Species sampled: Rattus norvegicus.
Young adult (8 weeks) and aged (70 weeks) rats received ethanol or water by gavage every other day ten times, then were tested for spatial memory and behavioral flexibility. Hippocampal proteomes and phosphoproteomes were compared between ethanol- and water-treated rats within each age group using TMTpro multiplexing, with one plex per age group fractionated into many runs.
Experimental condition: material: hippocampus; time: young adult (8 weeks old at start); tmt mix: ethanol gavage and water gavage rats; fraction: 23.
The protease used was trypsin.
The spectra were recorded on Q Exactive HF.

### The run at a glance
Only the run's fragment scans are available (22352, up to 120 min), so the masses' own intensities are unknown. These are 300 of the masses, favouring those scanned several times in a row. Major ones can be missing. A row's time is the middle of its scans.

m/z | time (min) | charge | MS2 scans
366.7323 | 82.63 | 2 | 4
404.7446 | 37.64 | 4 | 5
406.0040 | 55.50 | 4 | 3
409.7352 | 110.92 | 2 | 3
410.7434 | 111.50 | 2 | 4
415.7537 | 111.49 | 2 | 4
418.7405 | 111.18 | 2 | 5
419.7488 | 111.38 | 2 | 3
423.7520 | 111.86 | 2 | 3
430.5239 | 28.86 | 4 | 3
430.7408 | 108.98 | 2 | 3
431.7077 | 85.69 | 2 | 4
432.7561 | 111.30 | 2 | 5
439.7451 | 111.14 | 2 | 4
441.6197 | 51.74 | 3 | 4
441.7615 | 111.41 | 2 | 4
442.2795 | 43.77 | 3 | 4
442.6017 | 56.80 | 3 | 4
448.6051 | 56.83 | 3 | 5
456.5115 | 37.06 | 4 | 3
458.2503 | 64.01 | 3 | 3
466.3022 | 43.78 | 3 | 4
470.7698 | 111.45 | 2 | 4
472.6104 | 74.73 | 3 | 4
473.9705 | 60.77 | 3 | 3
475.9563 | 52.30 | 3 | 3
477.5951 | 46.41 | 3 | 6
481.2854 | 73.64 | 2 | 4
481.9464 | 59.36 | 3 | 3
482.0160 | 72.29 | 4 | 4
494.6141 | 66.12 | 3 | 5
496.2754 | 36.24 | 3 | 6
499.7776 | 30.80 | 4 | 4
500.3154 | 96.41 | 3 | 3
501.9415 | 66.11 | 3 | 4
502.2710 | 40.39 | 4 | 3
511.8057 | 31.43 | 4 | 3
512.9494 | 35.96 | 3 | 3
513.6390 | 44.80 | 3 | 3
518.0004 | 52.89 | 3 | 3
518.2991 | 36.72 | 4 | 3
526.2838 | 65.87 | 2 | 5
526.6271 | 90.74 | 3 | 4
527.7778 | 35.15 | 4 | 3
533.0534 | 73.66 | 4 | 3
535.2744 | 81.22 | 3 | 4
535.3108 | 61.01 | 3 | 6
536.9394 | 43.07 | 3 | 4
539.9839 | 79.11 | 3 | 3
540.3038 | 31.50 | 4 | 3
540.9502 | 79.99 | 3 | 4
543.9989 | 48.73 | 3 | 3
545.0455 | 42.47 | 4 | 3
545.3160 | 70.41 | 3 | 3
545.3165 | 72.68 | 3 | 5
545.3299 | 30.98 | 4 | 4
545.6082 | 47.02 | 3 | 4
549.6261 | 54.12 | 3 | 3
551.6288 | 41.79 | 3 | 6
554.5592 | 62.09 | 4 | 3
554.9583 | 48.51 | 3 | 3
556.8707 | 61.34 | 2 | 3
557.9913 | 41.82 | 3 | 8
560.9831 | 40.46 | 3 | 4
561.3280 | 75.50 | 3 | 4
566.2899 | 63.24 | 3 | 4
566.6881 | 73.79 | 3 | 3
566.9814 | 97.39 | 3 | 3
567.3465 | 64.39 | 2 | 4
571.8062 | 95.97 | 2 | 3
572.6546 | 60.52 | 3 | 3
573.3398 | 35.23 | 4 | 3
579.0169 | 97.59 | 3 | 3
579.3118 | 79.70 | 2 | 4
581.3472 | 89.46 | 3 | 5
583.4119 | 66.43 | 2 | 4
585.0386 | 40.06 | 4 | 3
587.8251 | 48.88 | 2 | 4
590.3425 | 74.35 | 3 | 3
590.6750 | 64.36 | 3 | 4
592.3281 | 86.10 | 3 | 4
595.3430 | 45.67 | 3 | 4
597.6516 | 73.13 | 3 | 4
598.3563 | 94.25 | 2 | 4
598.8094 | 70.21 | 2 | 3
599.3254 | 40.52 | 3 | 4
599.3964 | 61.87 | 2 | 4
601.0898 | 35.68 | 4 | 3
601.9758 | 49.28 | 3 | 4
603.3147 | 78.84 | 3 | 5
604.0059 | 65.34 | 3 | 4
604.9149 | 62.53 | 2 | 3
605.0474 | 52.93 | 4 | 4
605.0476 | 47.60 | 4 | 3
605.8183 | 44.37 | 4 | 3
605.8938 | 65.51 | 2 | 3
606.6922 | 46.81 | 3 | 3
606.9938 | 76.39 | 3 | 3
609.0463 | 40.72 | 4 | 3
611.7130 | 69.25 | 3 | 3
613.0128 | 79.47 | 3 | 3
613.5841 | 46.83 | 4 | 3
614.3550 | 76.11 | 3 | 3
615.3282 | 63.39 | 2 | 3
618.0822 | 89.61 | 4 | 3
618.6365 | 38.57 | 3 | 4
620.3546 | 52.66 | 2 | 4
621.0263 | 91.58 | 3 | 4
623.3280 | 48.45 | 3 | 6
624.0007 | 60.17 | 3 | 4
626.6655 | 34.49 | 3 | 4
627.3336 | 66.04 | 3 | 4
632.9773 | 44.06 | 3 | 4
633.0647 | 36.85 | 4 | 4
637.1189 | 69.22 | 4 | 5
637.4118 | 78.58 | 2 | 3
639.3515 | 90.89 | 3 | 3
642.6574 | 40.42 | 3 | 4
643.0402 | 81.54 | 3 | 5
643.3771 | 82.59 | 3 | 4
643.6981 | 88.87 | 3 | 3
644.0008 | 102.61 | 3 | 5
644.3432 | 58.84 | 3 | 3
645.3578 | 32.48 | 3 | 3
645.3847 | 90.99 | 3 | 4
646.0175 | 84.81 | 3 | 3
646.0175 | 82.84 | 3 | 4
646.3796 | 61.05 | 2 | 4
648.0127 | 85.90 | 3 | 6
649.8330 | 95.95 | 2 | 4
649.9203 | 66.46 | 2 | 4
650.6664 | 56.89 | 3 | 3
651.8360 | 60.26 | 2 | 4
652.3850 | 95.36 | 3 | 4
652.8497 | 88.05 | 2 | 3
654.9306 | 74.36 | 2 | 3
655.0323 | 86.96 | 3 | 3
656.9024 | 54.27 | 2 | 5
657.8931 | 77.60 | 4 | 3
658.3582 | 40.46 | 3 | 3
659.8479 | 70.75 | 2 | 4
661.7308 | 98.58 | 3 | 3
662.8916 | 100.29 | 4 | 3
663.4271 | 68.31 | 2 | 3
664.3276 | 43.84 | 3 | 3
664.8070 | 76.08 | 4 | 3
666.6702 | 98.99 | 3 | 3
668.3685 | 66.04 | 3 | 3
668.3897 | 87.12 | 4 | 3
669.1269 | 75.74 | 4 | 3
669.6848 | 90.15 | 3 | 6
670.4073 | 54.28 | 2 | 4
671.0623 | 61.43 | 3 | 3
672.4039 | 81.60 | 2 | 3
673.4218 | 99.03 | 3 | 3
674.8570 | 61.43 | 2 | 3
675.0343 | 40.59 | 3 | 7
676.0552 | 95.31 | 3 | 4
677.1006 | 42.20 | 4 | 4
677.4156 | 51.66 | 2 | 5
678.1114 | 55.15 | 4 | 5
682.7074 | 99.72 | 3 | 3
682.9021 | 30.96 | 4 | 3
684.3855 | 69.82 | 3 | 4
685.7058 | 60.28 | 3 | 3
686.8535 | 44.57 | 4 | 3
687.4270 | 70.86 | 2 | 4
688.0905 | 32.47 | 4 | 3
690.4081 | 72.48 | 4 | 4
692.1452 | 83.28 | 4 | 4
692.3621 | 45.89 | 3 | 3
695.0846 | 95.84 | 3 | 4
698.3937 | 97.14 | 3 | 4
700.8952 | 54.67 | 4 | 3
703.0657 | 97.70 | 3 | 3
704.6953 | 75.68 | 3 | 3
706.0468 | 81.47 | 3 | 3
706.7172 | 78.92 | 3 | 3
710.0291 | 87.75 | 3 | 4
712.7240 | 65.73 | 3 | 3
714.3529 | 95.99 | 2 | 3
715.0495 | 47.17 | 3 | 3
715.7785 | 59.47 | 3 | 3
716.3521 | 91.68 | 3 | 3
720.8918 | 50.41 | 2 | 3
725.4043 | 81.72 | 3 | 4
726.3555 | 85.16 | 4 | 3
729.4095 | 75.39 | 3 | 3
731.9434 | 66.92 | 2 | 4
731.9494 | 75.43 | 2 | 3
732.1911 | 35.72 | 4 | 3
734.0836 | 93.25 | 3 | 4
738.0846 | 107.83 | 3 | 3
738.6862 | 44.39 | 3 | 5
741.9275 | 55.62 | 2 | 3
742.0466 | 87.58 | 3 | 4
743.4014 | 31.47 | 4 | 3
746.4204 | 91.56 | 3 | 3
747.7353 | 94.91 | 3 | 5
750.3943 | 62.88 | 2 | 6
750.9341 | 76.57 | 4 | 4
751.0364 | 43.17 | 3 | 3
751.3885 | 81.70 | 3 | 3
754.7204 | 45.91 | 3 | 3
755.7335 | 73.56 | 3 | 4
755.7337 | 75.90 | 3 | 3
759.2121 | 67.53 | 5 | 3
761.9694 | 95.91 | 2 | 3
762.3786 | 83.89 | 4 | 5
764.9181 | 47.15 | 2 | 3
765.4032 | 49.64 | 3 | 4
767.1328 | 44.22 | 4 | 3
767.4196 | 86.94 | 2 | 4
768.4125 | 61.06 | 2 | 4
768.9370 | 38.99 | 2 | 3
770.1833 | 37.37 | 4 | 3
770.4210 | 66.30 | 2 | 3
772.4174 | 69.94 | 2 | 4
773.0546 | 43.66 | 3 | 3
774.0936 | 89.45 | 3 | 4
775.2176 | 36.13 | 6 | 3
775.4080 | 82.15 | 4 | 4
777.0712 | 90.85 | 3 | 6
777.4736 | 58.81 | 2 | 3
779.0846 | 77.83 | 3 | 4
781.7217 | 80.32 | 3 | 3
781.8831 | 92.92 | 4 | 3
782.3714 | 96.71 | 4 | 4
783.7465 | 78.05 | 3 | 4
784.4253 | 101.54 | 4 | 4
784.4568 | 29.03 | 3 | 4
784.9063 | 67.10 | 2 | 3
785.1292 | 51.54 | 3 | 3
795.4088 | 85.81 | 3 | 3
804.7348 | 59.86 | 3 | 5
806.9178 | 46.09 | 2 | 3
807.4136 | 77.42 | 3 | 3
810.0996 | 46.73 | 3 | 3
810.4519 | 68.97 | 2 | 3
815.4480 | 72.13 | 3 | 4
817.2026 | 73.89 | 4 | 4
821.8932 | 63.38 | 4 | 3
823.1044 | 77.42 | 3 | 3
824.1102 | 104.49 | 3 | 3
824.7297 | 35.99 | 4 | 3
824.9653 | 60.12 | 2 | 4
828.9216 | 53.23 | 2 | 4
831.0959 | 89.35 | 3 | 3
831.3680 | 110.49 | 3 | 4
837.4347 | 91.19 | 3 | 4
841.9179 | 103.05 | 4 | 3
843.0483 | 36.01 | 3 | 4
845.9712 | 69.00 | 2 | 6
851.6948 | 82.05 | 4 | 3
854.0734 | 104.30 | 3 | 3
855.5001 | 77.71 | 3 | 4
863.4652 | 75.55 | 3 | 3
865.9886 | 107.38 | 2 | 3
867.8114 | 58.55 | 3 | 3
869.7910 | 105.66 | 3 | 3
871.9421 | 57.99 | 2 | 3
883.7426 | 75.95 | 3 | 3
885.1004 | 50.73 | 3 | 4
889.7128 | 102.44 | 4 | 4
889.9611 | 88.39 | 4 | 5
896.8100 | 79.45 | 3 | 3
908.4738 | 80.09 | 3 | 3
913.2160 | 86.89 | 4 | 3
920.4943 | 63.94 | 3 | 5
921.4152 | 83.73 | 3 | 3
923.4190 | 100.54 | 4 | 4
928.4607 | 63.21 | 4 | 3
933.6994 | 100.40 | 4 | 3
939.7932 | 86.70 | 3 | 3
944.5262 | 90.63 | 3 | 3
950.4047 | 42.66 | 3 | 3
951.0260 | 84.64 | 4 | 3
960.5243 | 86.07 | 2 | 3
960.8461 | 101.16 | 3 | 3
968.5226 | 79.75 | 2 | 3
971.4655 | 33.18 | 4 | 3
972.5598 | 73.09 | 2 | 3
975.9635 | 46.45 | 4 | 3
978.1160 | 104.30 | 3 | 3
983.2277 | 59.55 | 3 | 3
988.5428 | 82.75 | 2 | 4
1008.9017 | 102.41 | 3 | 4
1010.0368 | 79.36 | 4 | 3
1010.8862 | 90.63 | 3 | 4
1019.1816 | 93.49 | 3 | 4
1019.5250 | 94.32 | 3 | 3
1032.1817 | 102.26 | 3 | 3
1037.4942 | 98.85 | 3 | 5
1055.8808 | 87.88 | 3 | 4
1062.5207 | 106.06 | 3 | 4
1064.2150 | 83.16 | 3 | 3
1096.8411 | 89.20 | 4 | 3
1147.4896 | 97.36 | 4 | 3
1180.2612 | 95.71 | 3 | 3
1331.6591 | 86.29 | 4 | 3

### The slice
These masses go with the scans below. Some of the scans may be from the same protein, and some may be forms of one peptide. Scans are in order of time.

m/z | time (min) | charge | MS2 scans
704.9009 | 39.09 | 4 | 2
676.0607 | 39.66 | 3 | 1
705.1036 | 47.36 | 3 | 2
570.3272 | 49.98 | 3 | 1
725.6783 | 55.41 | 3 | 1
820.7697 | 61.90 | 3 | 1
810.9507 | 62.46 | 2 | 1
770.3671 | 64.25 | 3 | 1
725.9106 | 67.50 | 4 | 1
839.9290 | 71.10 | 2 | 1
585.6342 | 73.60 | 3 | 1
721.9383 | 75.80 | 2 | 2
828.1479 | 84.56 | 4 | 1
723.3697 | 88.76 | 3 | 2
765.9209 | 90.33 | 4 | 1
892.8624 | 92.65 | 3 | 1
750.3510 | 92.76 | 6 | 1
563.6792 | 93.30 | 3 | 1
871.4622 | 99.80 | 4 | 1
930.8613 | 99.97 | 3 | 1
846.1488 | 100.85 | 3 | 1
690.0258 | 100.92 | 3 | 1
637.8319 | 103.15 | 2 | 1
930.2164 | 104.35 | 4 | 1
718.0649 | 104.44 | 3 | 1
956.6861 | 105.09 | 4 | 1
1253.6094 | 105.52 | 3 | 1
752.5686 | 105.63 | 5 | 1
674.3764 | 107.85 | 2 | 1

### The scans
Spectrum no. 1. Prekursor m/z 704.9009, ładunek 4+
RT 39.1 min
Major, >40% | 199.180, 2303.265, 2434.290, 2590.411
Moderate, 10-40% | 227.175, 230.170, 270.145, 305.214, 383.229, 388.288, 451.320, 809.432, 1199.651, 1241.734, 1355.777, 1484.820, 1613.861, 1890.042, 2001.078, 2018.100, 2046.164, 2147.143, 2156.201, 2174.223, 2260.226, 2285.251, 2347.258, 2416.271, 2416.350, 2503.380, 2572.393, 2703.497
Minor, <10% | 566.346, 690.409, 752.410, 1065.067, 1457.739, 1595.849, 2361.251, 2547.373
Peaks accounted for: 451.320 [y1 +K(+304.21)] | 566.346 [y2 +D] | 752.410 [y4 +GE] | 809.432 [y5 +G] | 1241.734 [y6 +K(+304.21)] | 1355.777 [y7 +N] | 1484.820 [y8 +E] | 1613.861 [y9 +E] | 2046.164 [y10 +K(+304.21)] | 2174.223 [y11 +Q] | 2303.265 [y12 +E] | 2416.350 [y13 +I] | 2503.380 [y14 +S] | 2590.411 [y15 +S] | 2703.497 [y16 +I] | 227.175 [b2 +II] | 1595.849 [y9-H2O] | 2156.201 [y11-H2O] | 2285.251 [y12-H2O] | 2572.393 [y15-H2O] | 383.229 [b4-H2O] | 199.180 [a2] | 690.409 [internal EQK(+304.21)] | 305.214 [cleaved tag]
ID: IISSIEQK(+304.21)EENK(+304.21)GGEDK(+304.21) (0.99)
Protein: 14-3-3 protein epsilon (Ywhae, P62260)

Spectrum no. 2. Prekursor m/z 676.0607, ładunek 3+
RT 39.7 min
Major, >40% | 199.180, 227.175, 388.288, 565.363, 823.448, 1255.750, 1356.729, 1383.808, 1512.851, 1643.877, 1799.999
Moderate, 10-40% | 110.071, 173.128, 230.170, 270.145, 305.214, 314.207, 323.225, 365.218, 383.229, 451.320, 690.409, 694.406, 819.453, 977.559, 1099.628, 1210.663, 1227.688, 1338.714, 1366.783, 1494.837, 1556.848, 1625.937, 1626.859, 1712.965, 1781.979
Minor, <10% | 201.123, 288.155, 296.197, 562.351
Against scan 1, this peptide measures about 790.41 Da lighter. The peaks in common include scan 1's b2 and y1. Moved by the same mass: scan 1's y7 to 565.363 (y2 here), y8 to 694.406 (y3 here), y9 to 823.448 (y4 here), y10 to 1255.750 (y5 here), y11 to 1383.808 (y6 here).
Peaks accounted for: 451.320 [y1 +K(+304.21)] | 565.363 [y2 +N] | 694.406 [y3 +E] | 823.448 [y4 +E] | 1255.750 [y5 +K(+304.21)] | 1383.808 [y6 +Q] | 1512.851 [y7 +E] | 1625.937 [y8 +I] | 1712.965 [y9 +S] | 1799.999 [y10 +S] | 227.175 [b2 +II] | 314.207 [b3 +S] | 1366.783 [y6-NH3] | 1494.837 [y7-H2O] | 1781.979 [y10-H2O] | 296.197 [b3-H2O] | 383.229 [b4-H2O] | 199.180 [a2] | 173.128 [internal IS-CO] | 201.123 [internal IS] | 270.145 [internal ISS-H2O] | 288.155 [internal ISS] | 562.351 [internal K(+304.21)E] | 690.409 [internal EQK(+304.21)] | 819.453 [internal EQK(+304.21)E] | 305.214 [cleaved tag]
ID: IISSIEQK(+304.21)EENK(+304.21) (0.99)
Protein: 14-3-3 protein epsilon (Ywhae, P62260)

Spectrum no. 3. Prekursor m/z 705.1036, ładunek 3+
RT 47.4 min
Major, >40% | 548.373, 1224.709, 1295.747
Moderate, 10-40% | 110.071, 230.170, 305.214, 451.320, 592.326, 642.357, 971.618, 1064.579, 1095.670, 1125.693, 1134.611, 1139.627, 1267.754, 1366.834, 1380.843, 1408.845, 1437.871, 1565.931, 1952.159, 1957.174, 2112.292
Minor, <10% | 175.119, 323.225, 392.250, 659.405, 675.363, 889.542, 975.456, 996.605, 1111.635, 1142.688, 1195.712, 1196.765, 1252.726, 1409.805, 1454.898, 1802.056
Peaks accounted for: 451.320 [y1 +K(+304.21)] | 548.373 [y2 +P] | 889.542 [y6] | 1142.688 [y9 +PGV] | 971.618 [b3 +(+304.21)-FK(+304.21)S] | 1125.693 [b5 +PG] | 1366.834 [b8 +VAA] | 1437.871 [b9 +A] | 1565.931 [b10 +Q] | 659.405 [y3-NH3] | 305.214 [cleaved tag]
ID: (+304.21)-FK(+304.21)SPGVAAAQPK(+304.21) (0.99)
Protein: Electrogenic aspartate/glutamate antiporter SLC25A12, mitochondrial (Slc25a12, F1LX07)

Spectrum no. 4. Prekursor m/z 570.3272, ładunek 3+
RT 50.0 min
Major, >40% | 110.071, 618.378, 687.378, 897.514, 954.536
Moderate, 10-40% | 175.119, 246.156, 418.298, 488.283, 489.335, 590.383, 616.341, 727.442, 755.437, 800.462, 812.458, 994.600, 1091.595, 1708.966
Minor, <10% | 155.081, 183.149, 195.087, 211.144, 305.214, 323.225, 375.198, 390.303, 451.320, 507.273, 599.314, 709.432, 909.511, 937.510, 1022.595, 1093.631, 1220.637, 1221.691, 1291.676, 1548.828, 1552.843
Peaks accounted for: 175.119 [y1 +R] | 246.156 [y2 +A] | 375.198 [y3 +E] | 488.283 [y4 +I] | 616.341 [y5 +Q] | 687.378 [y6 +A] | 800.462 [y7 +L] | 897.514 [y8 +P] | 954.536 [y9 +G] | 1091.595 [y10 +H] | 1220.637 [y11 +E] | 1291.676 [y12 +A] | 418.298 [b1 +(+304.21)-L] | 489.335 [b2 +A] | 618.378 [b3 +E] | 755.437 [b4 +H] | 812.458 [b5 +G] | 909.511 [b6 +P] | 1022.595 [b7 +L] | 1093.631 [b8 +A] | 1221.691 [b9 +Q] | 599.314 [y5-NH3] | 937.510 [y9-NH3] | 390.303 [a1] | 590.383 [a3] | 727.442 [a4] | 994.600 [a7] | 1708.966 [prec] | 155.081 [internal GP] | 183.149 [internal PL-CO] | 195.087 [internal HG] | 211.144 [internal PL] | 110.071 [immonium H] | 305.214 [cleaved tag]
ID: (+304.21)-LAEHGPLAQIEAR (0.99)
Protein: Hedgehog acyltransferase-like (Hhatl, D4A9P9)

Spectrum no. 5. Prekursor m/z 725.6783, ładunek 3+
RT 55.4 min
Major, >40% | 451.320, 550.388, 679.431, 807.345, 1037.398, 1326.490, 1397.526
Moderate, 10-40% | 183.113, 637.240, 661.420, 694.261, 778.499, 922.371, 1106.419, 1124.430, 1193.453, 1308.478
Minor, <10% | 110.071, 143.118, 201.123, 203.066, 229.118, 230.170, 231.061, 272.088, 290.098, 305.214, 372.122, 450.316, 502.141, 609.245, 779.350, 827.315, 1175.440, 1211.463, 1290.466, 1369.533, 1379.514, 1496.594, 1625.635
Peaks accounted for: none
ID: unassigned

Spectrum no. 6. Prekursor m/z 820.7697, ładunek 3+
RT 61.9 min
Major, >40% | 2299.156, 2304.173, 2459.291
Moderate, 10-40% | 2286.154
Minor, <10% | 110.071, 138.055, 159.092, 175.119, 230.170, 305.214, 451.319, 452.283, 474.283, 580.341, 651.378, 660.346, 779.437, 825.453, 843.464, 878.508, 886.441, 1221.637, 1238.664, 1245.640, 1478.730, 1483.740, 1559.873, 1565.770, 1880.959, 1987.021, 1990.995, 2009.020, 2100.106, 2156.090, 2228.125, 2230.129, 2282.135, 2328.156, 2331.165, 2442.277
Peaks accounted for: 175.119 [y1 +R] | 474.283 [y3 +LW] | 660.346 [y5 +GE] | 886.441 [y7 +PE] | 1238.664 [y10 +PVR] | 1880.959 [y16] | 2009.020 [y17 +Q] | 452.283 [b1 +(+304.21)-F] | 580.341 [b2 +Q] | 651.378 [b3 +A] | 779.437 [b4 +Q] | 878.508 [b5 +V] | 1987.021 [b15] | 2100.106 [b16 +L] | 1221.637 [y10-NH3] | 1478.730 [y12-NH3] | 1565.770 [y13-NH3] | 1990.995 [y17-H2O] | 159.092 [immonium W] | 305.214 [cleaved tag]
ID: (+304.21)-FQAQVSQEPVRPEGELWR (0.99)
Protein: Hedgehog acyltransferase-like (Hhatl, D4A9P9)

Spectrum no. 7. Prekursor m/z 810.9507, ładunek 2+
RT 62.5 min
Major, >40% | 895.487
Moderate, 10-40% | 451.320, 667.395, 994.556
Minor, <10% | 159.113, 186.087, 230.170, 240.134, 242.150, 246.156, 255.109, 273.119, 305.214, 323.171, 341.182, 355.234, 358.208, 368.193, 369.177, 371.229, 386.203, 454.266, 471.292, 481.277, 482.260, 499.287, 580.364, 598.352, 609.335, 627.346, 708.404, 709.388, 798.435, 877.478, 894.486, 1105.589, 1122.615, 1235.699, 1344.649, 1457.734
Peaks accounted for: 451.320 [y1 +K(+304.21)] | 580.364 [y2 +E] | 667.395 [y3 +S] | 798.435 [y4 +M] | 895.487 [y5 +P] | 994.556 [y6 +V] | 1122.615 [y7 +Q] | 1235.699 [y8 +I] | 186.087 [b2 +QG] | 273.119 [b3 +S] | 386.203 [b4 +L] | 499.287 [b5 +I] | 627.346 [b6 +Q] | 877.478 [y5-H2O] | 1105.589 [y7-NH3] | 255.109 [b3-H2O] | 368.193 [b4-H2O] | 369.177 [b4-NH3] | 481.277 [b5-H2O] | 482.260 [b5-NH3] | 609.335 [b6-H2O] | 708.404 [b7-H2O] | 709.388 [b7-NH3] | 358.208 [a4] | 471.292 [a5] | 242.150 [internal IQ] | 355.234 [internal LIQ] | 371.229 [internal GSLI] | 305.214 [cleaved tag]
ID: QGSLIQVPMSEK(+304.21) (0.99)
Protein: Ras-specific guanine nucleotide-releasing factor 1 (Rasgrf1, P28818)

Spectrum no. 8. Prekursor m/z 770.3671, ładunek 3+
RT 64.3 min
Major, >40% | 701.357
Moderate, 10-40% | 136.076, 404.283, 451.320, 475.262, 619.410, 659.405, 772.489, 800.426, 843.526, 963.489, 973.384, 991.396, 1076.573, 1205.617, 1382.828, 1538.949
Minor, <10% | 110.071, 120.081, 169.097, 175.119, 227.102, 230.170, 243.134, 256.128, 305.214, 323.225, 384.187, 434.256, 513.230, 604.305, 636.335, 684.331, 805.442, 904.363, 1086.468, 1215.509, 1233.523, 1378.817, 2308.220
Peaks accounted for: 175.119 [y1 +R] | 475.262 [y4 +AQT] | 604.305 [y5 +E] | 701.357 [y6 +P] | 800.426 [y7 +V] | 963.489 [y8 +Y] | 1076.573 [y9 +I] | 1205.617 [y10 +E] | 904.363 [b9] | 991.396 [b10 +S] | 1233.523 [b12 +IE] | 684.331 [y6-NH3] | 973.384 [b10-H2O] | 1086.468 [b11-H2O] | 1215.509 [b12-H2O] | 227.102 [internal PE] | 243.134 [internal IE] | 136.076 [immonium Y]
ID: QNSATESADSIEIYVPEAQTR (0.99)
Protein: Disks large-associated protein 4 (Dlgap4, P97839)

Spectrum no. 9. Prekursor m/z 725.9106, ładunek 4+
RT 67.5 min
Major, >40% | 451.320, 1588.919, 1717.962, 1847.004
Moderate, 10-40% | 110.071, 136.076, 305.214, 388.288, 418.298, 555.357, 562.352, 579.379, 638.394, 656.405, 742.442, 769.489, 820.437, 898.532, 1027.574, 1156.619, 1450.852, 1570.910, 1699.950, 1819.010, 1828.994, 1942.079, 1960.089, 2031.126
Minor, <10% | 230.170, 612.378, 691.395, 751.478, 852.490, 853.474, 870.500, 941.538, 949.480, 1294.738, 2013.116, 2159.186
Peaks accounted for: 451.320 [y1 +K(+304.21)] | 579.379 [y2 +Q] | 742.442 [y3 +Y] | 870.500 [y4 +Q] | 941.538 [y5 +A] | 418.298 [b1 +(+304.21)-L] | 555.357 [b2 +H] | 656.405 [b3 +T] | 769.489 [b4 +L] | 898.532 [b5 +E] | 1027.574 [b6 +E] | 1156.619 [b7 +E] | 1588.919 [b8 +K(+304.21)] | 1717.962 [b9 +E] | 1847.004 [b10 +E] | 1960.089 [b11 +L] | 2031.126 [b12 +A] | 2159.186 [b13 +Q] | 562.352 [y2-NH3] | 852.490 [y4-H2O] | 853.474 [y4-NH3] | 638.394 [b3-H2O] | 751.478 [b4-H2O] | 1570.910 [b8-H2O] | 1699.950 [b9-H2O] | 1828.994 [b10-H2O] | 1942.079 [b11-H2O] | 2013.116 [b12-H2O] | 1819.010 [a10] | 691.395 [internal EEK(+304.21)] | 820.437 [internal EEEK(+304.21)] | 110.071 [immonium H] | 136.076 [immonium Y] | 305.214 [cleaved tag]
ID: (+304.21)-LHTLEEEK(+304.21)EELAQYQK(+304.21) (0.99)
Protein: Structural maintenance of chromosomes protein 3 (Smc3, P97690)

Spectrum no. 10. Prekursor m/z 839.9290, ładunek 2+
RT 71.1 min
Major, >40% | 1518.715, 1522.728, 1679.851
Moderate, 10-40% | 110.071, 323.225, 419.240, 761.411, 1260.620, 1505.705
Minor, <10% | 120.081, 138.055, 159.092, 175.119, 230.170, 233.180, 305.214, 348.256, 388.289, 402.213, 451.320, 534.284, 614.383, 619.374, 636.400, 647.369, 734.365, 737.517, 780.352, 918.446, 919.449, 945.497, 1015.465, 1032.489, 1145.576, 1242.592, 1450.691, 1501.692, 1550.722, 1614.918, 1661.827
Peaks accounted for: 175.119 [y1 +R] | 419.240 [y3 +PF] | 734.365 [y5 +WE] | 918.446 [y7 +PS] | 1032.489 [y8 +N] | 1145.576 [y9 +L] | 534.284 [b2 +(+304.21)-N(+0.98)N] | 647.369 [b3 +L] | 761.411 [b4 +N] | 945.497 [b6 +PS] | 1260.620 [b8 +WE] | 402.213 [y3-NH3] | 1015.465 [y8-NH3] | 619.374 [a3] | 120.081 [immonium F] | 159.092 [immonium W] | 305.214 [cleaved tag]
ID: (+304.21)-N(+0.98)NLNPSWEPFR (0.55) / (+304.21)-NN(+0.98)LNPSWEPFR (0.45)
Localization is not certain.
Protein: Copine-6 (Cpne6, A6KH05)

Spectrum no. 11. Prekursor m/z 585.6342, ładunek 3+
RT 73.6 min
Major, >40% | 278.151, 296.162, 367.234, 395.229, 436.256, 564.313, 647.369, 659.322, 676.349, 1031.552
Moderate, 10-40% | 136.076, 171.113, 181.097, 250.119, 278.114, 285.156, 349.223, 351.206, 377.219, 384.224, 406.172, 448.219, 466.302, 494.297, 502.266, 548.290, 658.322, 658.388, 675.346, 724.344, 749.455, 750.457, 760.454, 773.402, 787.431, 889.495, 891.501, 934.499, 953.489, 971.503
Peaks accounted for: 658.388 [y5] | 787.431 [y6 +E] | 934.499 [y7 +F] | 1031.552 [y8 +P] | 436.256 [b1 +(+304.21)-M] | 564.313 [b2 +Q] | 724.344 [b3 +C(+57.02)]
ID: (+304.21)-MQC(+57.02)PFEQELLR (0.99)
Protein: Actin-associated protein FAM107A (Fam107a, M0R3K6)

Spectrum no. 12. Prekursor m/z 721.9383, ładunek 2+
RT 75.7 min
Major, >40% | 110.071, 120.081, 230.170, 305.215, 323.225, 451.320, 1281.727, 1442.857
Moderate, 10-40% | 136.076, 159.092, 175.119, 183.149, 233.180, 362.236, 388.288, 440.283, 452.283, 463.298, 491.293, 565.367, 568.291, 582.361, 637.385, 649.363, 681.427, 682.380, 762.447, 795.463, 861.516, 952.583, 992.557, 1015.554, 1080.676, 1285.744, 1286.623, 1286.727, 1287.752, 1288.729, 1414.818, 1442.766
Peaks accounted for: 451.320 [y1 +K(+304.21)] | 582.361 [y2 +M] | 681.427 [y3 +V] | 952.583 [y6 +GTL] | 491.293 [b1 +(+304.21)-W] | 649.363 [b3 +GT] | 762.447 [b4 +L] | 861.516 [b5 +V] | 992.557 [b6 +M] | 463.298 [a1] | 159.092 [immonium W] | 305.215 [cleaved tag]
ID: (+304.21)-WGTLVMK(+304.21) (0.99)
Protein: Anoctamin (Ano10, A0ABK0LE79)

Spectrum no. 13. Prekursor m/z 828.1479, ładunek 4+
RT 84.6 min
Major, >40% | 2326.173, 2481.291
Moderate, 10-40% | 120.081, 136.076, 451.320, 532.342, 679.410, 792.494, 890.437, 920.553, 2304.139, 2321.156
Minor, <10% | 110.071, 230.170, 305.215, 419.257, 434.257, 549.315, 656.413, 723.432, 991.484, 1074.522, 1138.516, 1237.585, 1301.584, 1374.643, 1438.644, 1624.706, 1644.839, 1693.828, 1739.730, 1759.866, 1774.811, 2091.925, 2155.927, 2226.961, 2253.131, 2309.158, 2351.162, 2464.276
Peaks accounted for: 549.315 [y4] | 890.437 [y7 +PED] | 991.484 [y8 +T] | 1138.516 [y9 +M(+15.99)] | 1301.584 [y10 +Y] | 1438.644 [y11 +H] | 1624.706 [y13 +GE] | 1739.730 [y14 +D] | 2155.927 [y18] | 2226.961 [y19 +A] | 419.257 [b1 +(+304.21)-N] | 532.342 [b2 +I] | 679.410 [b3 +F] | 792.494 [b4 +L] | 920.553 [b5 +Q] | 1074.522 [y9-CH4SO] | 1237.585 [y10-CH4SO] | 1374.643 [y11-CH4SO] | 1774.811 [y15-CH4SO] | 2091.925 [y18-CH4SO] | 110.071 [immonium H] | 120.081 [immonium F] | 136.076 [immonium Y] | 305.215 [cleaved tag]
ID: (+304.21)-NIFLQYASTEVDGEHYM(+15.99)TPEDFVQR (0.99)
Protein: Electrogenic aspartate/glutamate antiporter SLC25A12, mitochondrial (Slc25a12, F1LX07)

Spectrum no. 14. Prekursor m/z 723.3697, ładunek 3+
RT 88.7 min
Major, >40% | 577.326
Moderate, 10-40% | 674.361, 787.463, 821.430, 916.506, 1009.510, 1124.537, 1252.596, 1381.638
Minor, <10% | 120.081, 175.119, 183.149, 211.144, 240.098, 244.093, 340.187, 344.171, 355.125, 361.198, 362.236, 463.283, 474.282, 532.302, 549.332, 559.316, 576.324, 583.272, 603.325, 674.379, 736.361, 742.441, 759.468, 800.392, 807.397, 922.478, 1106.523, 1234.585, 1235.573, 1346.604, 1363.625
Peaks accounted for: 175.119 [y1 +R] | 361.198 [y2 +W] | 474.282 [y3 +L] | 603.325 [y4 +E] | 674.361 [y5 +A] | 821.430 [y6 +F] | 922.478 [y7 +T] | 1009.510 [y8 +S] | 1124.537 [y9 +D] | 1252.596 [y10 +Q] | 1381.638 [y11 +E] | 362.236 [b1 +(+304.21)-G] | 463.283 [b2 +T] | 577.326 [b3 +N] | 674.379 [b4 +P] | 787.463 [b5 +L] | 916.506 [b6 +E] | 344.171 [y2-NH3] | 1106.523 [y9-H2O] | 1234.585 [y10-H2O] | 1235.573 [y10-NH3] | 1363.625 [y11-H2O] | 559.316 [b3-H2O] | 549.332 [a3] | 759.468 [a5] | 183.149 [internal PL-CO] | 211.144 [internal PL] | 244.093 [internal QD] | 340.187 [internal PLE] | 583.272 [internal PLEQD] | 120.081 [immonium F]
ID: (+304.21)-GTNPLEQDSTFAELWR (0.99)
Protein: Glutamate receptor ionotropic, delta-1 (Grid1, Q62640)

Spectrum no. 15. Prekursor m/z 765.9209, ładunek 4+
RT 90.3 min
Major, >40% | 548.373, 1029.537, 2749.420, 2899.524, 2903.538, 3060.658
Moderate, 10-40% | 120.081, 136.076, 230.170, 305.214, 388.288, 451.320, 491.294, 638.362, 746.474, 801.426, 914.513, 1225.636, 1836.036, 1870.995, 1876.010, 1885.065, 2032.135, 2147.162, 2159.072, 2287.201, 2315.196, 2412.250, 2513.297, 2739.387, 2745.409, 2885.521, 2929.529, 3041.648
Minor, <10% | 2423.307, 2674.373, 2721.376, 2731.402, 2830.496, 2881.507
Peaks accounted for: 451.320 [y1 +K(+304.21)] | 548.373 [y2 +P] | 746.474 [y4 +PT] | 1225.636 [y9] | 1885.065 [y13] | 2032.135 [y14 +F] | 2147.162 [y15 +D] | 2423.307 [y17 +YI] | 491.294 [b1 +(+304.21)-W] | 638.362 [b2 +F] | 801.426 [b3 +Y] | 914.513 [b4 +I] | 1029.537 [b5 +D] | 1836.036 [b10] | 2315.196 [b15] | 2412.250 [b16 +P] | 2513.297 [b17 +T] | 2287.201 [a15] | 3060.658 [prec] | 120.081 [immonium F] | 136.076 [immonium Y] | 305.214 [cleaved tag]
ID: (+304.21)-WFYIDFGGLK(+304.21)PSGSEPTPK(+304.21) and a sodium ion in place of a proton (+21.982 Da), position not fixed by the fragments (0.90)
Protein: Electrogenic aspartate/glutamate antiporter SLC25A12, mitochondrial (Slc25a12, F1LX07)

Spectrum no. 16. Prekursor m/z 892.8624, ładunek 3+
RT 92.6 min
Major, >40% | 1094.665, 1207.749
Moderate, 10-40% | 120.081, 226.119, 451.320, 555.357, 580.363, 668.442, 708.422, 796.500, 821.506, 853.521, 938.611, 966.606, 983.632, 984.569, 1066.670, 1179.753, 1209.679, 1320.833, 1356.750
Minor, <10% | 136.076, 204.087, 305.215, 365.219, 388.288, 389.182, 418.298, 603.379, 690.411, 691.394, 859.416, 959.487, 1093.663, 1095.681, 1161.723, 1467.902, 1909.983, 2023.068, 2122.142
Peaks accounted for: 451.320 [y1 +K(+304.21)] | 580.363 [y2 +E] | 708.422 [y3 +Q] | 821.506 [y4 +L] | 984.569 [y5 +Y] | 1209.679 [y7 +PQ] | 1356.750 [y8 +F] | 418.298 [b1 +(+304.21)-L] | 555.357 [b2 +H] | 668.442 [b3 +L] | 796.500 [b4 +Q] | 853.521 [b5 +G] | 966.606 [b6 +L] | 1094.665 [b7 +Q] | 1207.749 [b8 +I] | 1320.833 [b9 +I] | 1467.902 [b10 +F] | 690.411 [y3-H2O] | 691.394 [y3-NH3] | 938.611 [a6] | 1066.670 [a7] | 1179.753 [a8] | 226.119 [internal PQ] | 389.182 [internal PQY] | 120.081 [immonium F] | 136.076 [immonium Y] | 305.215 [cleaved tag]
ID: (+304.21)-LHLQGLQIIFPQYLQEK(+304.21) (0.99)
Protein: BMP/retinoic acid-inducible neural-specific protein 1 (Brinp1, Q925T8)

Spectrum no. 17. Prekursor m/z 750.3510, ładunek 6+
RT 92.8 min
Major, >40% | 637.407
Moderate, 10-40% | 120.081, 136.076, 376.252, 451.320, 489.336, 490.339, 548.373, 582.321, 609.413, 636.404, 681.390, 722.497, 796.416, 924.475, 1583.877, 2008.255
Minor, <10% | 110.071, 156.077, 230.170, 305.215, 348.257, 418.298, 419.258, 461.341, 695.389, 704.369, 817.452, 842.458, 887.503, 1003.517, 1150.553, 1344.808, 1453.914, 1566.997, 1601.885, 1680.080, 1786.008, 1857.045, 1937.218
Peaks accounted for: 451.320 [y1 +K(+304.21)] | 548.373 [y2 +P] | 704.369 [b3 +(+304.21)-HDF] | 817.452 [b4 +I] | 1003.517 [b6 +GE] | 110.071 [immonium H] | 120.081 [immonium F] | 305.215 [cleaved tag]
ID: (+304.21)-HDFIGEFTSTFQEMQEGTANPGQEM(+15.99)QWDC(+57.02)INPK(+304.21) (0.30) / (+304.21)-HDFIGEFTSTFQEM(+15.99)QEGTANPGQEMQWDC(+57.02)INPK(+304.21) (0.30)
Localization is not certain.
Protein: Copine-6 (Cpne6, A6KH05), if the peptide is right

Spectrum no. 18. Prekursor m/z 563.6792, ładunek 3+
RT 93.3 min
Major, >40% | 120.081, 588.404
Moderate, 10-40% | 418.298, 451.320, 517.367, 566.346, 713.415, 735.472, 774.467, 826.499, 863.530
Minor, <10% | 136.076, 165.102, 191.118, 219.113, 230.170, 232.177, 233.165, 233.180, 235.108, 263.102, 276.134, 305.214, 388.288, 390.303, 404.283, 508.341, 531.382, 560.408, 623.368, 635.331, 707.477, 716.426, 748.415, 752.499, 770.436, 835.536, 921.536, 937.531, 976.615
Peaks accounted for: 451.320 [y1 +K(+304.21)] | 566.346 [y2 +D] | 713.415 [y3 +F] | 826.499 [y4 +L] | 418.298 [b1 +(+304.21)-I] | 517.367 [b2 +V] | 588.404 [b3 +A] | 735.472 [b4 +F] | 863.530 [b5 +Q] | 976.615 [b6 +L] | 937.531 [y5-NH3] | 390.303 [a1] | 560.408 [a3] | 707.477 [a4] | 835.536 [a5] | 191.118 [internal AF-CO] | 219.113 [internal AF] | 235.108 [internal FD-CO] | 263.102 [internal FD] | 276.134 [internal FQ] | 120.081 [immonium F] | 305.214 [cleaved tag]
ID: (+304.21)-IVAFQLFDK(+304.21) (0.99)
Protein: Electrogenic aspartate/glutamate antiporter SLC25A12, mitochondrial (Slc25a12, F1LX07)

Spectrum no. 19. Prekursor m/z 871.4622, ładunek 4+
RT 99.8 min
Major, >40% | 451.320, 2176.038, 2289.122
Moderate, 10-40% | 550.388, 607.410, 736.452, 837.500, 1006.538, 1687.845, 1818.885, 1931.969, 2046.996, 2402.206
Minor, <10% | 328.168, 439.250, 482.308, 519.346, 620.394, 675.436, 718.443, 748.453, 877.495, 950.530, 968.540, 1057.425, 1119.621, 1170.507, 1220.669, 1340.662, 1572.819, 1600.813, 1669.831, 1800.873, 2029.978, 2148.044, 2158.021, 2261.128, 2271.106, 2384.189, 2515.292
Peaks accounted for: 451.320 [y1 +K(+304.21)] | 550.388 [y2 +V] | 607.410 [y3 +G] | 736.452 [y4 +E] | 837.500 [y5 +T] | 968.540 [y6 +M] | 519.346 [b2 +(+304.21)-TL] | 620.394 [b3 +T] | 748.453 [b4 +Q] | 877.495 [b5 +E] | 1006.538 [b6 +E] | 1119.621 [b7 +I] | 1220.669 [b8 +T] | 1600.813 [b11 +ENH] | 1687.845 [b12 +S] | 1818.885 [b13 +M] | 1931.969 [b14 +L] | 2046.996 [b15 +D] | 2176.038 [b16 +E] | 2289.122 [b17 +L] | 2402.206 [b18 +L] | 2515.292 [b19 +L] | 718.443 [y4-H2O] | 950.530 [y6-H2O] | 1669.831 [b12-H2O] | 1800.873 [b13-H2O] | 2029.978 [b15-NH3] | 2158.021 [b16-H2O] | 2271.106 [b17-H2O] | 2384.189 [b18-H2O] | 1572.819 [a11] | 2148.044 [a16] | 2261.128 [a17]
ID: (+304.21)-TLTQEEITENHSMLDELLLMTEGVK(+304.21) (0.99)
Protein: Ras-specific guanine nucleotide-releasing factor 1 (Rasgrf1, P28818)

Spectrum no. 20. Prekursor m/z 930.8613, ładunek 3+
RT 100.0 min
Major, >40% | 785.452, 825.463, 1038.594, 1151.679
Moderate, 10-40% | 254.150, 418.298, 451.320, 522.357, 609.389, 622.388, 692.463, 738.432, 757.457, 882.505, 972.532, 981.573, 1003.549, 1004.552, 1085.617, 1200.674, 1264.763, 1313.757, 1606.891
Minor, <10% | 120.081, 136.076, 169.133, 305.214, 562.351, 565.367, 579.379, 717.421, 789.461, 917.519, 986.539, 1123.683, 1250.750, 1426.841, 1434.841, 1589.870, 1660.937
Peaks accounted for: 451.320 [y1 +K(+304.21)] | 522.357 [y2 +A] | 609.389 [y3 +S] | 738.432 [y4 +E] | 825.463 [y5 +S] | 972.532 [y6 +F] | 1085.617 [y7 +L] | 418.298 [b1 +(+304.21)-I] | 565.367 [b2 +F] | 622.388 [b3 +G] | 785.452 [b4 +Y] | 882.505 [b5 +P] | 981.573 [b6 +V] | 1038.594 [b7 +G] | 1151.679 [b8 +I] | 1264.763 [b9 +I] | 1606.891 [b13] | 1589.870 [b13-NH3] | 757.457 [a4] | 1123.683 [a8] | 254.150 [internal PVG] | 120.081 [immonium F] | 136.076 [immonium Y] | 305.214 [cleaved tag]
ID: (+304.21)-IFGYPVGIIGNNGVLFSESAK(+304.21) (0.99)
Protein: Methylcrotonoyl-CoA carboxylase beta chain, mitochondrial (Mccc2, Q5XIT9)

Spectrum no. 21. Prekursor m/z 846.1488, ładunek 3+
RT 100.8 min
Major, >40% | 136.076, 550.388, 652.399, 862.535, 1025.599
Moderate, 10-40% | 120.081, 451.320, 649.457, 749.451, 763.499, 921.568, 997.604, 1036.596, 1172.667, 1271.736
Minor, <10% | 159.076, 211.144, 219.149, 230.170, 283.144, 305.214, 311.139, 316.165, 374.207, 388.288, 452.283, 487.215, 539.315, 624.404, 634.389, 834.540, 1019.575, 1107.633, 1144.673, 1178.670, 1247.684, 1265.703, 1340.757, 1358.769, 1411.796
Peaks accounted for: 451.320 [y1 +K(+304.21)] | 550.388 [y2 +V] | 649.457 [y3 +V] | 763.499 [y4 +N] | 921.568 [y6 +GT] | 1036.596 [y7 +D] | 1107.633 [y8 +A] | 1178.670 [y9 +A] | 1265.703 [y10 +S] | 452.283 [b1 +(+304.21)-F] | 539.315 [b2 +S] | 652.399 [b3 +L] | 749.451 [b4 +P] | 862.535 [b5 +L] | 1025.599 [b6 +Y] | 1172.667 [b7 +F] | 1271.736 [b8 +V] | 1358.769 [b9 +S] | 1019.575 [y7-NH3] | 1247.684 [y10-H2O] | 634.389 [b3-H2O] | 1340.757 [b9-H2O] | 1411.796 [b10-H2O] | 624.404 [a3] | 834.540 [a5] | 997.604 [a6] | 1144.673 [a7] | 159.076 [internal SA] | 211.144 [internal LP] | 283.144 [internal YF-CO] | 311.139 [internal YF] | 374.207 [internal PLY] | 120.081 [immonium F] | 136.076 [immonium Y] | 305.214 [cleaved tag]
ID: (+304.21)-FSLPLYFVSAADGTNVVK(+304.21) (0.99)
Protein: RAB, member of RAS oncogene family like 2 (Rabl2, A0A0G2QC52)

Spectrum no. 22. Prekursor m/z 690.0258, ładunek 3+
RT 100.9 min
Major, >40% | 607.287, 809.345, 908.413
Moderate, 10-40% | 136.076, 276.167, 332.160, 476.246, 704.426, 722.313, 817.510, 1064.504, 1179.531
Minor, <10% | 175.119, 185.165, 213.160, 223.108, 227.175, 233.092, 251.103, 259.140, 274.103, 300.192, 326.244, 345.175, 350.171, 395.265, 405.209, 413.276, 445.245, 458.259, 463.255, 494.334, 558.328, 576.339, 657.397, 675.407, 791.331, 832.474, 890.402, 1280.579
Peaks accounted for: 175.119 [y1 +R] | 276.167 [y2 +T] | 405.209 [y3 +E] | 476.246 [y4 +A] | 607.287 [y5 +M] | 722.313 [y6 +D] | 809.345 [y7 +S] | 908.413 [y8 +V] | 1064.504 [y10 +GV] | 1179.531 [y11 +D] | 1280.579 [y12 +T] | 251.103 [b2 +YS] | 350.171 [b3 +V] | 463.255 [b4 +L] | 576.339 [b5 +L] | 675.407 [b6 +V] | 259.140 [y2-NH3] | 791.331 [y7-H2O] | 890.402 [y8-H2O] | 233.092 [b2-H2O] | 332.160 [b3-H2O] | 445.245 [b4-H2O] | 558.328 [b5-H2O] | 657.397 [b6-H2O] | 223.108 [a2] | 185.165 [internal VL-CO] | 213.160 [internal VL] | 227.175 [internal LL] | 274.103 [internal TDG] | 300.192 [internal SVL] | 326.244 [internal VLL] | 413.276 [internal SVLL] | 136.076 [immonium Y]
ID: YSVLLVLTDGVVSDMAETR (0.99)
Protein: Copine-6 (Cpne6, A6KH05)

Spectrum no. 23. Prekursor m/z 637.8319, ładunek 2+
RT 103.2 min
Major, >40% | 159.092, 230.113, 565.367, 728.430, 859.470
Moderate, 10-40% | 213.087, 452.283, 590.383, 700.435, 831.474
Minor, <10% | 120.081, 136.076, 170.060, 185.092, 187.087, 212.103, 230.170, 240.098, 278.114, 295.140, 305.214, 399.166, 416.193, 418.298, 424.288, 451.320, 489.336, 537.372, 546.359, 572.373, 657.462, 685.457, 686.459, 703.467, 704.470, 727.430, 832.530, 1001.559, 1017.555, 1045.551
Peaks accounted for: 230.113 [y2 +PN] | 416.193 [y3 +W] | 452.283 [b1 +(+304.21)-F] | 565.367 [b2 +L] | 728.430 [b3 +Y] | 859.470 [b4 +M] | 1045.551 [b5 +W] | 212.103 [y2-H2O] | 213.087 [y2-NH3] | 399.166 [y3-NH3] | 424.288 [a1] | 537.372 [a2] | 700.435 [a3] | 831.474 [a4] | 1017.555 [a5] | 120.081 [immonium F] | 136.076 [immonium Y] | 159.092 [immonium W] | 305.214 [cleaved tag]
ID: (+304.21)-FLYMWPN (0.95)
Protein: Methylcrotonoyl-CoA carboxylase beta chain, mitochondrial (Mccc2, Q5XIT9)

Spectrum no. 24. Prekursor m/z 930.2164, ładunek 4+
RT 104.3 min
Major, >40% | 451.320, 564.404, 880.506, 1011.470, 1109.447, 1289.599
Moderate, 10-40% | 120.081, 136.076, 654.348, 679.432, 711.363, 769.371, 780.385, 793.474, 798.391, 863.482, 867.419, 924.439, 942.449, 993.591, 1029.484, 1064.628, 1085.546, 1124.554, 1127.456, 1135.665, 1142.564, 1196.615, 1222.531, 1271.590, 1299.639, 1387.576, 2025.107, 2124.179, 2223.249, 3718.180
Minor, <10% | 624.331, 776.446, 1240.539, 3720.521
Peaks accounted for: 451.320 [y1 +K(+304.21)] | 564.404 [y2 +L] | 679.432 [y3 +D] | 793.474 [y4 +N] | 880.506 [y5 +S] | 993.591 [y6 +I] | 1064.628 [y7 +A] | 1135.665 [y8 +A] | 1127.456 [b8] | 1240.539 [b9 +L] | 1387.576 [b10 +M(+15.99)] | 776.446 [y4-NH3] | 863.482 [y5-NH3] | 624.331 [b3-H3PO4] | 711.363 [b4-H3PO4] | 798.391 [b5-H3PO4] | 942.449 [b7-H3PO4] | 1029.484 [b8-H3PO4] | 1109.447 [b8-H2O] | 1142.564 [b9-H3PO4] | 1222.531 [b9-H2O] | 1289.599 [b10-H3PO4] | 654.348 [internal PSLENL] | 136.076 [immonium Y]
ID: (+304.21)-S(+79.97)YSSSSGSLM(+15.99)PSLENLDLSQVAAISNDLK(+304.21) (0.45) / (+304.21)-SYS(+79.97)SSSGSLM(+15.99)PSLENLDLSQVAAISNDLK(+304.21) (0.25) / (+304.21)-SYSS(+79.97)SSGSLM(+15.99)PSLENLDLSQVAAISNDLK(+304.21) (0.10) / (+304.21)-SYSSSS(+79.97)GSLM(+15.99)PSLENLDLSQVAAISNDLK(+304.21) (0.10)
Localization is not certain.
Protein: Neurofilament light polypeptide (Nefl, P19527)

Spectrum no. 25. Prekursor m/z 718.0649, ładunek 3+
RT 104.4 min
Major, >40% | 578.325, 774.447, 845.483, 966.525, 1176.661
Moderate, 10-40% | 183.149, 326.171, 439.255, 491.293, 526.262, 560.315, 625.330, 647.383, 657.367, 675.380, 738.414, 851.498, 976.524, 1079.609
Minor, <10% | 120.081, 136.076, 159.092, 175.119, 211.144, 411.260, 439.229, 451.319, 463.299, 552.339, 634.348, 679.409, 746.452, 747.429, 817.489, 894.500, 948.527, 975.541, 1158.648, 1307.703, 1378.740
Peaks accounted for: 175.119 [y1 +R] | 439.229 [y3 +TY] | 526.262 [y4 +S] | 625.330 [y5 +V] | 738.414 [y6 +L] | 851.498 [y7 +L] | 966.525 [y8 +D] | 1079.609 [y9 +L] | 1176.661 [y10 +P] | 1307.703 [y11 +M] | 1378.740 [y12 +A] | 491.293 [b1 +(+304.21)-W] | 578.325 [b2 +S] | 675.380 [b3 +P] | 774.447 [b4 +V] | 845.483 [b5 +A] | 976.524 [b6 +M] | 1158.648 [y10-H2O] | 560.315 [b2-H2O] | 657.367 [b3-H2O] | 463.299 [a1] | 647.383 [a3] | 746.452 [a4] | 817.489 [a5] | 948.527 [a6] | 183.149 [internal PL-CO] | 211.144 [internal PL] | 326.171 [internal PLD] | 439.255 [internal PLDL] | 552.339 [internal PLDLL] | 136.076 [immonium Y] | 159.092 [immonium W]
ID: (+304.21)-WSPVAMPLDLLVSTYR (0.99)
Protein: GRB2 associated regulator of MAPK1 subtype 1 (Garem1, A0A8I6AHF4)

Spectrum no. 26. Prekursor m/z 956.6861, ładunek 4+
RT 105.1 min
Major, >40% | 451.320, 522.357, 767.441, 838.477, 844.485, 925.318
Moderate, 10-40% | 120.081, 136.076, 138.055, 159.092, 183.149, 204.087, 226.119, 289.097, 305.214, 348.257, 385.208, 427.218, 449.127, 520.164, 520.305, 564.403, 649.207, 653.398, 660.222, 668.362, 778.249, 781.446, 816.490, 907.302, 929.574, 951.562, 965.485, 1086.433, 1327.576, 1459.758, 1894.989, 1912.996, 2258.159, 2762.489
Peaks accounted for: 451.320 [y1 +K(+304.21)] | 522.357 [y2 +A] | 653.398 [y3 +M] | 767.441 [y4 +N] | 838.477 [y5 +A] | 951.562 [y6 +L] | 1459.758 [y10] | 289.097 [b2 +C(+57.02)Q] | 449.127 [b3 +C(+57.02)] | 520.164 [b4 +A] | 649.207 [b5 +E] | 778.249 [b6 +E] | 925.318 [b7 +F] | 907.302 [b7-H2O] | 226.119 [internal PQ] | 427.218 [internal PITD] | 660.222 [internal PQC(+57.02)NC(+57.02)] | 668.362 [internal PITDIQ] | 120.081 [immonium F] | 305.214 [cleaved tag]
ID: C(+57.02)QC(+57.02)AEEFPQC(+57.02)NC(+57.02)PITDIQIMEFTLANMAK(+304.21) (0.90)
Protein: BMP/retinoic acid-inducible neural-specific protein 1 (Brinp1, Q925T8)

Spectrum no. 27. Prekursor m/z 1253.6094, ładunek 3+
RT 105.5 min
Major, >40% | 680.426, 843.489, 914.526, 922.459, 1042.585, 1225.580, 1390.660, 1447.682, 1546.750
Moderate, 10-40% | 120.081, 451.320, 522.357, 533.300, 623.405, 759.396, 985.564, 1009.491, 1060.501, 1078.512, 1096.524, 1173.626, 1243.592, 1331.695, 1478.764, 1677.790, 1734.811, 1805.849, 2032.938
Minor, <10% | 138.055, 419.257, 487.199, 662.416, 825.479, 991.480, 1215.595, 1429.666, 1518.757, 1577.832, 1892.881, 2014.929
Peaks accounted for: 451.320 [y1 +K(+304.21)] | 522.357 [y2 +A] | 623.405 [y3 +T] | 680.426 [y4 +G] | 843.489 [y5 +Y] | 914.526 [y6 +A] | 985.564 [y7 +A] | 1042.585 [y8 +G] | 1173.626 [y9 +M] | 1331.695 [y11 +SA] | 1478.764 [y12 +F] | 1577.832 [y13 +V] | 419.257 [b1 +(+304.21)-N] | 533.300 [b2 +N] | 759.396 [b4 +PE] | 922.459 [b5 +Y] | 1009.491 [b6 +S] | 1096.524 [b7 +S] | 1243.592 [b8 +F] | 1390.660 [b9 +F] | 1447.682 [b10 +G] | 1546.750 [b11 +V] | 1677.790 [b12 +M] | 1734.811 [b13 +G] | 1805.849 [b14 +A] | 1892.881 [b15 +S] | 662.416 [y4-H2O] | 825.479 [y5-H2O] | 991.480 [b6-H2O] | 1078.512 [b7-H2O] | 1225.580 [b8-H2O] | 1429.666 [b10-H2O] | 2032.938 [b17-H2O] | 1215.595 [a8] | 1518.757 [a11] | 120.081 [immonium F]
ID: (+304.21)-NNPEYSSFFGVMGASSAMVFSAMGAAYGTAK(+304.21) (0.99)
Protein: V-type proton ATPase 16 kDa proteolipid subunit c (Atp6v0c, P63081)

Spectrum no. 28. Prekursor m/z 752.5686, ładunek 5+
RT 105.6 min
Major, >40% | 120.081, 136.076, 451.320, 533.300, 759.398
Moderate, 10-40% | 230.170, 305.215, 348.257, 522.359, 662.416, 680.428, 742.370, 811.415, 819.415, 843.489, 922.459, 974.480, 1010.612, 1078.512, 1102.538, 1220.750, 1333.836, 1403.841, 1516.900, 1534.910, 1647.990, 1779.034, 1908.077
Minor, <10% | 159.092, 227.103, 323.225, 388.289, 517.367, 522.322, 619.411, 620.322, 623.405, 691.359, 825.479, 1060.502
The same neutral mass as scan 27, in a different charge state and at about the same time. The peaks in common include scan 27's b2, b4, b5, y1, y2, y3, y4 and y5.
Peaks accounted for: 451.320 [y1 +K(+304.21)] | 522.359 [y2 +A] | 623.405 [y3 +T] | 680.428 [y4 +G] | 843.489 [y5 +Y] | 533.300 [b2 +(+304.21)-NN] | 759.398 [b4 +PE] | 922.459 [b5 +Y] | 662.416 [y4-H2O] | 825.479 [y5-H2O] | 742.370 [b4-NH3] | 1078.512 [b7-H2O] | 227.103 [internal PE] | 120.081 [immonium F] | 136.076 [immonium Y] | 305.215 [cleaved tag]
ID: (+304.21)-NNPEYSSFFGVMGASSAMVFSAMGAAYGTAK(+304.21) (0.90)
Protein: V-type proton ATPase 16 kDa proteolipid subunit c (Atp6v0c, P63081)

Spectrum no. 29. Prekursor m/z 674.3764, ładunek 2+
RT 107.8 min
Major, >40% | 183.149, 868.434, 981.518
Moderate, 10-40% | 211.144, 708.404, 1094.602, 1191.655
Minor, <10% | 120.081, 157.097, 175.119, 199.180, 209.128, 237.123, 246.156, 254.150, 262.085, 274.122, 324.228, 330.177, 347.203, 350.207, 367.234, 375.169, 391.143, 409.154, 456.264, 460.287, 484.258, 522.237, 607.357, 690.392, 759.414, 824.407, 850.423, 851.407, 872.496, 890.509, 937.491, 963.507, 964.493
Peaks accounted for: none
ID: unidentified

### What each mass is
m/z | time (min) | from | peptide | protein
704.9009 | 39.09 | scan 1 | IISSIEQK(+304.21)EENK(+304.21)GGEDK(+304.21) | Ywhae
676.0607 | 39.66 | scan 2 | IISSIEQK(+304.21)EENK(+304.21) | Ywhae
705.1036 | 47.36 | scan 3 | (+304.21)-FK(+304.21)SPGVAAAQPK(+304.21) | Slc25a12
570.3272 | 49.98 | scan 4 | (+304.21)-LAEHGPLAQIEAR | Hhatl
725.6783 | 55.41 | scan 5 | unlabelled | -
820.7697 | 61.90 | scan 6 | (+304.21)-FQAQVSQEPVRPEGELWR | Hhatl
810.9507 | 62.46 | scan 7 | QGSLIQVPMSEK(+304.21) | Rasgrf1
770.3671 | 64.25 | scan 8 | QNSATESADSIEIYVPEAQTR | Dlgap4
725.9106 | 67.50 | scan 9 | (+304.21)-LHTLEEEK(+304.21)EELAQYQK(+304.21) | Smc3
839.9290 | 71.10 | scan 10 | (+304.21)-N(+0.98)NLNPSWEPFR (site uncertain) | Cpne6
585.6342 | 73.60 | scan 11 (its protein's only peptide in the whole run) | (+304.21)-MQC(+57.02)PFEQELLR | Fam107a (rests on one peptide)
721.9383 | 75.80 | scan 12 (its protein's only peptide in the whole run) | (+304.21)-WGTLVMK(+304.21) | Ano10 (rests on one peptide)
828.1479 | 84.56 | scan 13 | (+304.21)-NIFLQYASTEVDGEHYM(+15.99)TPEDFVQR | Slc25a12
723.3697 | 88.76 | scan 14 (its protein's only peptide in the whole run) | (+304.21)-GTNPLEQDSTFAELWR | Grid1 (rests on one peptide)
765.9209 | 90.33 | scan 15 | (+304.21)-WFYIDFGGLK(+304.21)PSGSEPTPK(+304.21), carrying a sodium ion in place of a proton (+21.982 Da) at an undetermined site | Slc25a12
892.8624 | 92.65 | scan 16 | (+304.21)-LHLQGLQIIFPQYLQEK(+304.21) | Brinp1
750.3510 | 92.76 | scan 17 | (+304.21)-HDFIGEFTSTFQEMQEGTANPGQEM(+15.99)QWDC(+57.02)INPK(+304.21) (only a guess) | Cpne6, if the peptide is right
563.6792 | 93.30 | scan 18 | (+304.21)-IVAFQLFDK(+304.21) | Slc25a12
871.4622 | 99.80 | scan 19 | (+304.21)-TLTQEEITENHSMLDELLLMTEGVK(+304.21) | Rasgrf1
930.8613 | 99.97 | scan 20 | (+304.21)-IFGYPVGIIGNNGVLFSESAK(+304.21) | Mccc2
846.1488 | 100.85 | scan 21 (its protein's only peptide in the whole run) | (+304.21)-FSLPLYFVSAADGTNVVK(+304.21) | Rabl2 (rests on one peptide)
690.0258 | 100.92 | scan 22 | YSVLLVLTDGVVSDMAETR | Cpne6
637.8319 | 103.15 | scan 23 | (+304.21)-FLYMWPN | Mccc2
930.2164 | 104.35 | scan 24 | (+304.21)-S(+79.97)YSSSSGSLM(+15.99)PSLENLDLSQVAAISNDLK(+304.21) (site uncertain) | Nefl
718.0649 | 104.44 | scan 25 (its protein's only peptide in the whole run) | (+304.21)-WSPVAMPLDLLVSTYR | Garem1 (rests on one peptide)
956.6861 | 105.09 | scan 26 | C(+57.02)QC(+57.02)AEEFPQC(+57.02)NC(+57.02)PITDIQIMEFTLANMAK(+304.21) | Brinp1
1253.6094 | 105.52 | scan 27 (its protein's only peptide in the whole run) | (+304.21)-NNPEYSSFFGVMGASSAMVFSAMGAAYGTAK(+304.21) | Atp6v0c (rests on one peptide)
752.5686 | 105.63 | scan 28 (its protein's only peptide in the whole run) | (+304.21)-NNPEYSSFFGVMGASSAMVFSAMGAAYGTAK(+304.21) | Atp6v0c (rests on one peptide)
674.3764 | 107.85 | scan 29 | unlabelled | -

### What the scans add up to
- Scans 1 and 2: 2 peptides of 14-3-3 protein epsilon (Ywhae, P62260). These scans cover residues 62-78 of its 255 residues.
- Scans 3, 13, 15 and 18: 4 peptides of Electrogenic aspartate/glutamate antiporter SLC25A12, mitochondrial (Slc25a12, F1LX07). These scans cover residues 18-42, 92-100, 603-621 and 659-670 of its 676 residues.
- Scans 4 and 6: 2 peptides of Hedgehog acyltransferase-like (Hhatl, D4A9P9). These scans cover residues 228-245 and 405-417 of its 503 residues.
- Scans 7 and 19: 2 peptides of Ras-specific guanine nucleotide-releasing factor 1 (Rasgrf1, P28818). These scans cover residues 460-471 and 977-1001 of its 1244 residues.
- Scans 10 and 22: 2 peptides of Copine-6 (Cpne6, A6KH05). These scans cover residues 198-208 and 435-453 of its 557 residues. Scan 17 may belong here too.
- Scans 16 and 26: 2 peptides of BMP/retinoic acid-inducible neural-specific protein 1 (Brinp1, Q925T8). These scans cover residues 225-241 and 267-295 of its 760 residues.
- Scans 20 and 23: 2 peptides of Methylcrotonoyl-CoA carboxylase beta chain, mitochondrial (Mccc2, Q5XIT9). These scans cover residues 362-382 and 461-467 of its 563 residues.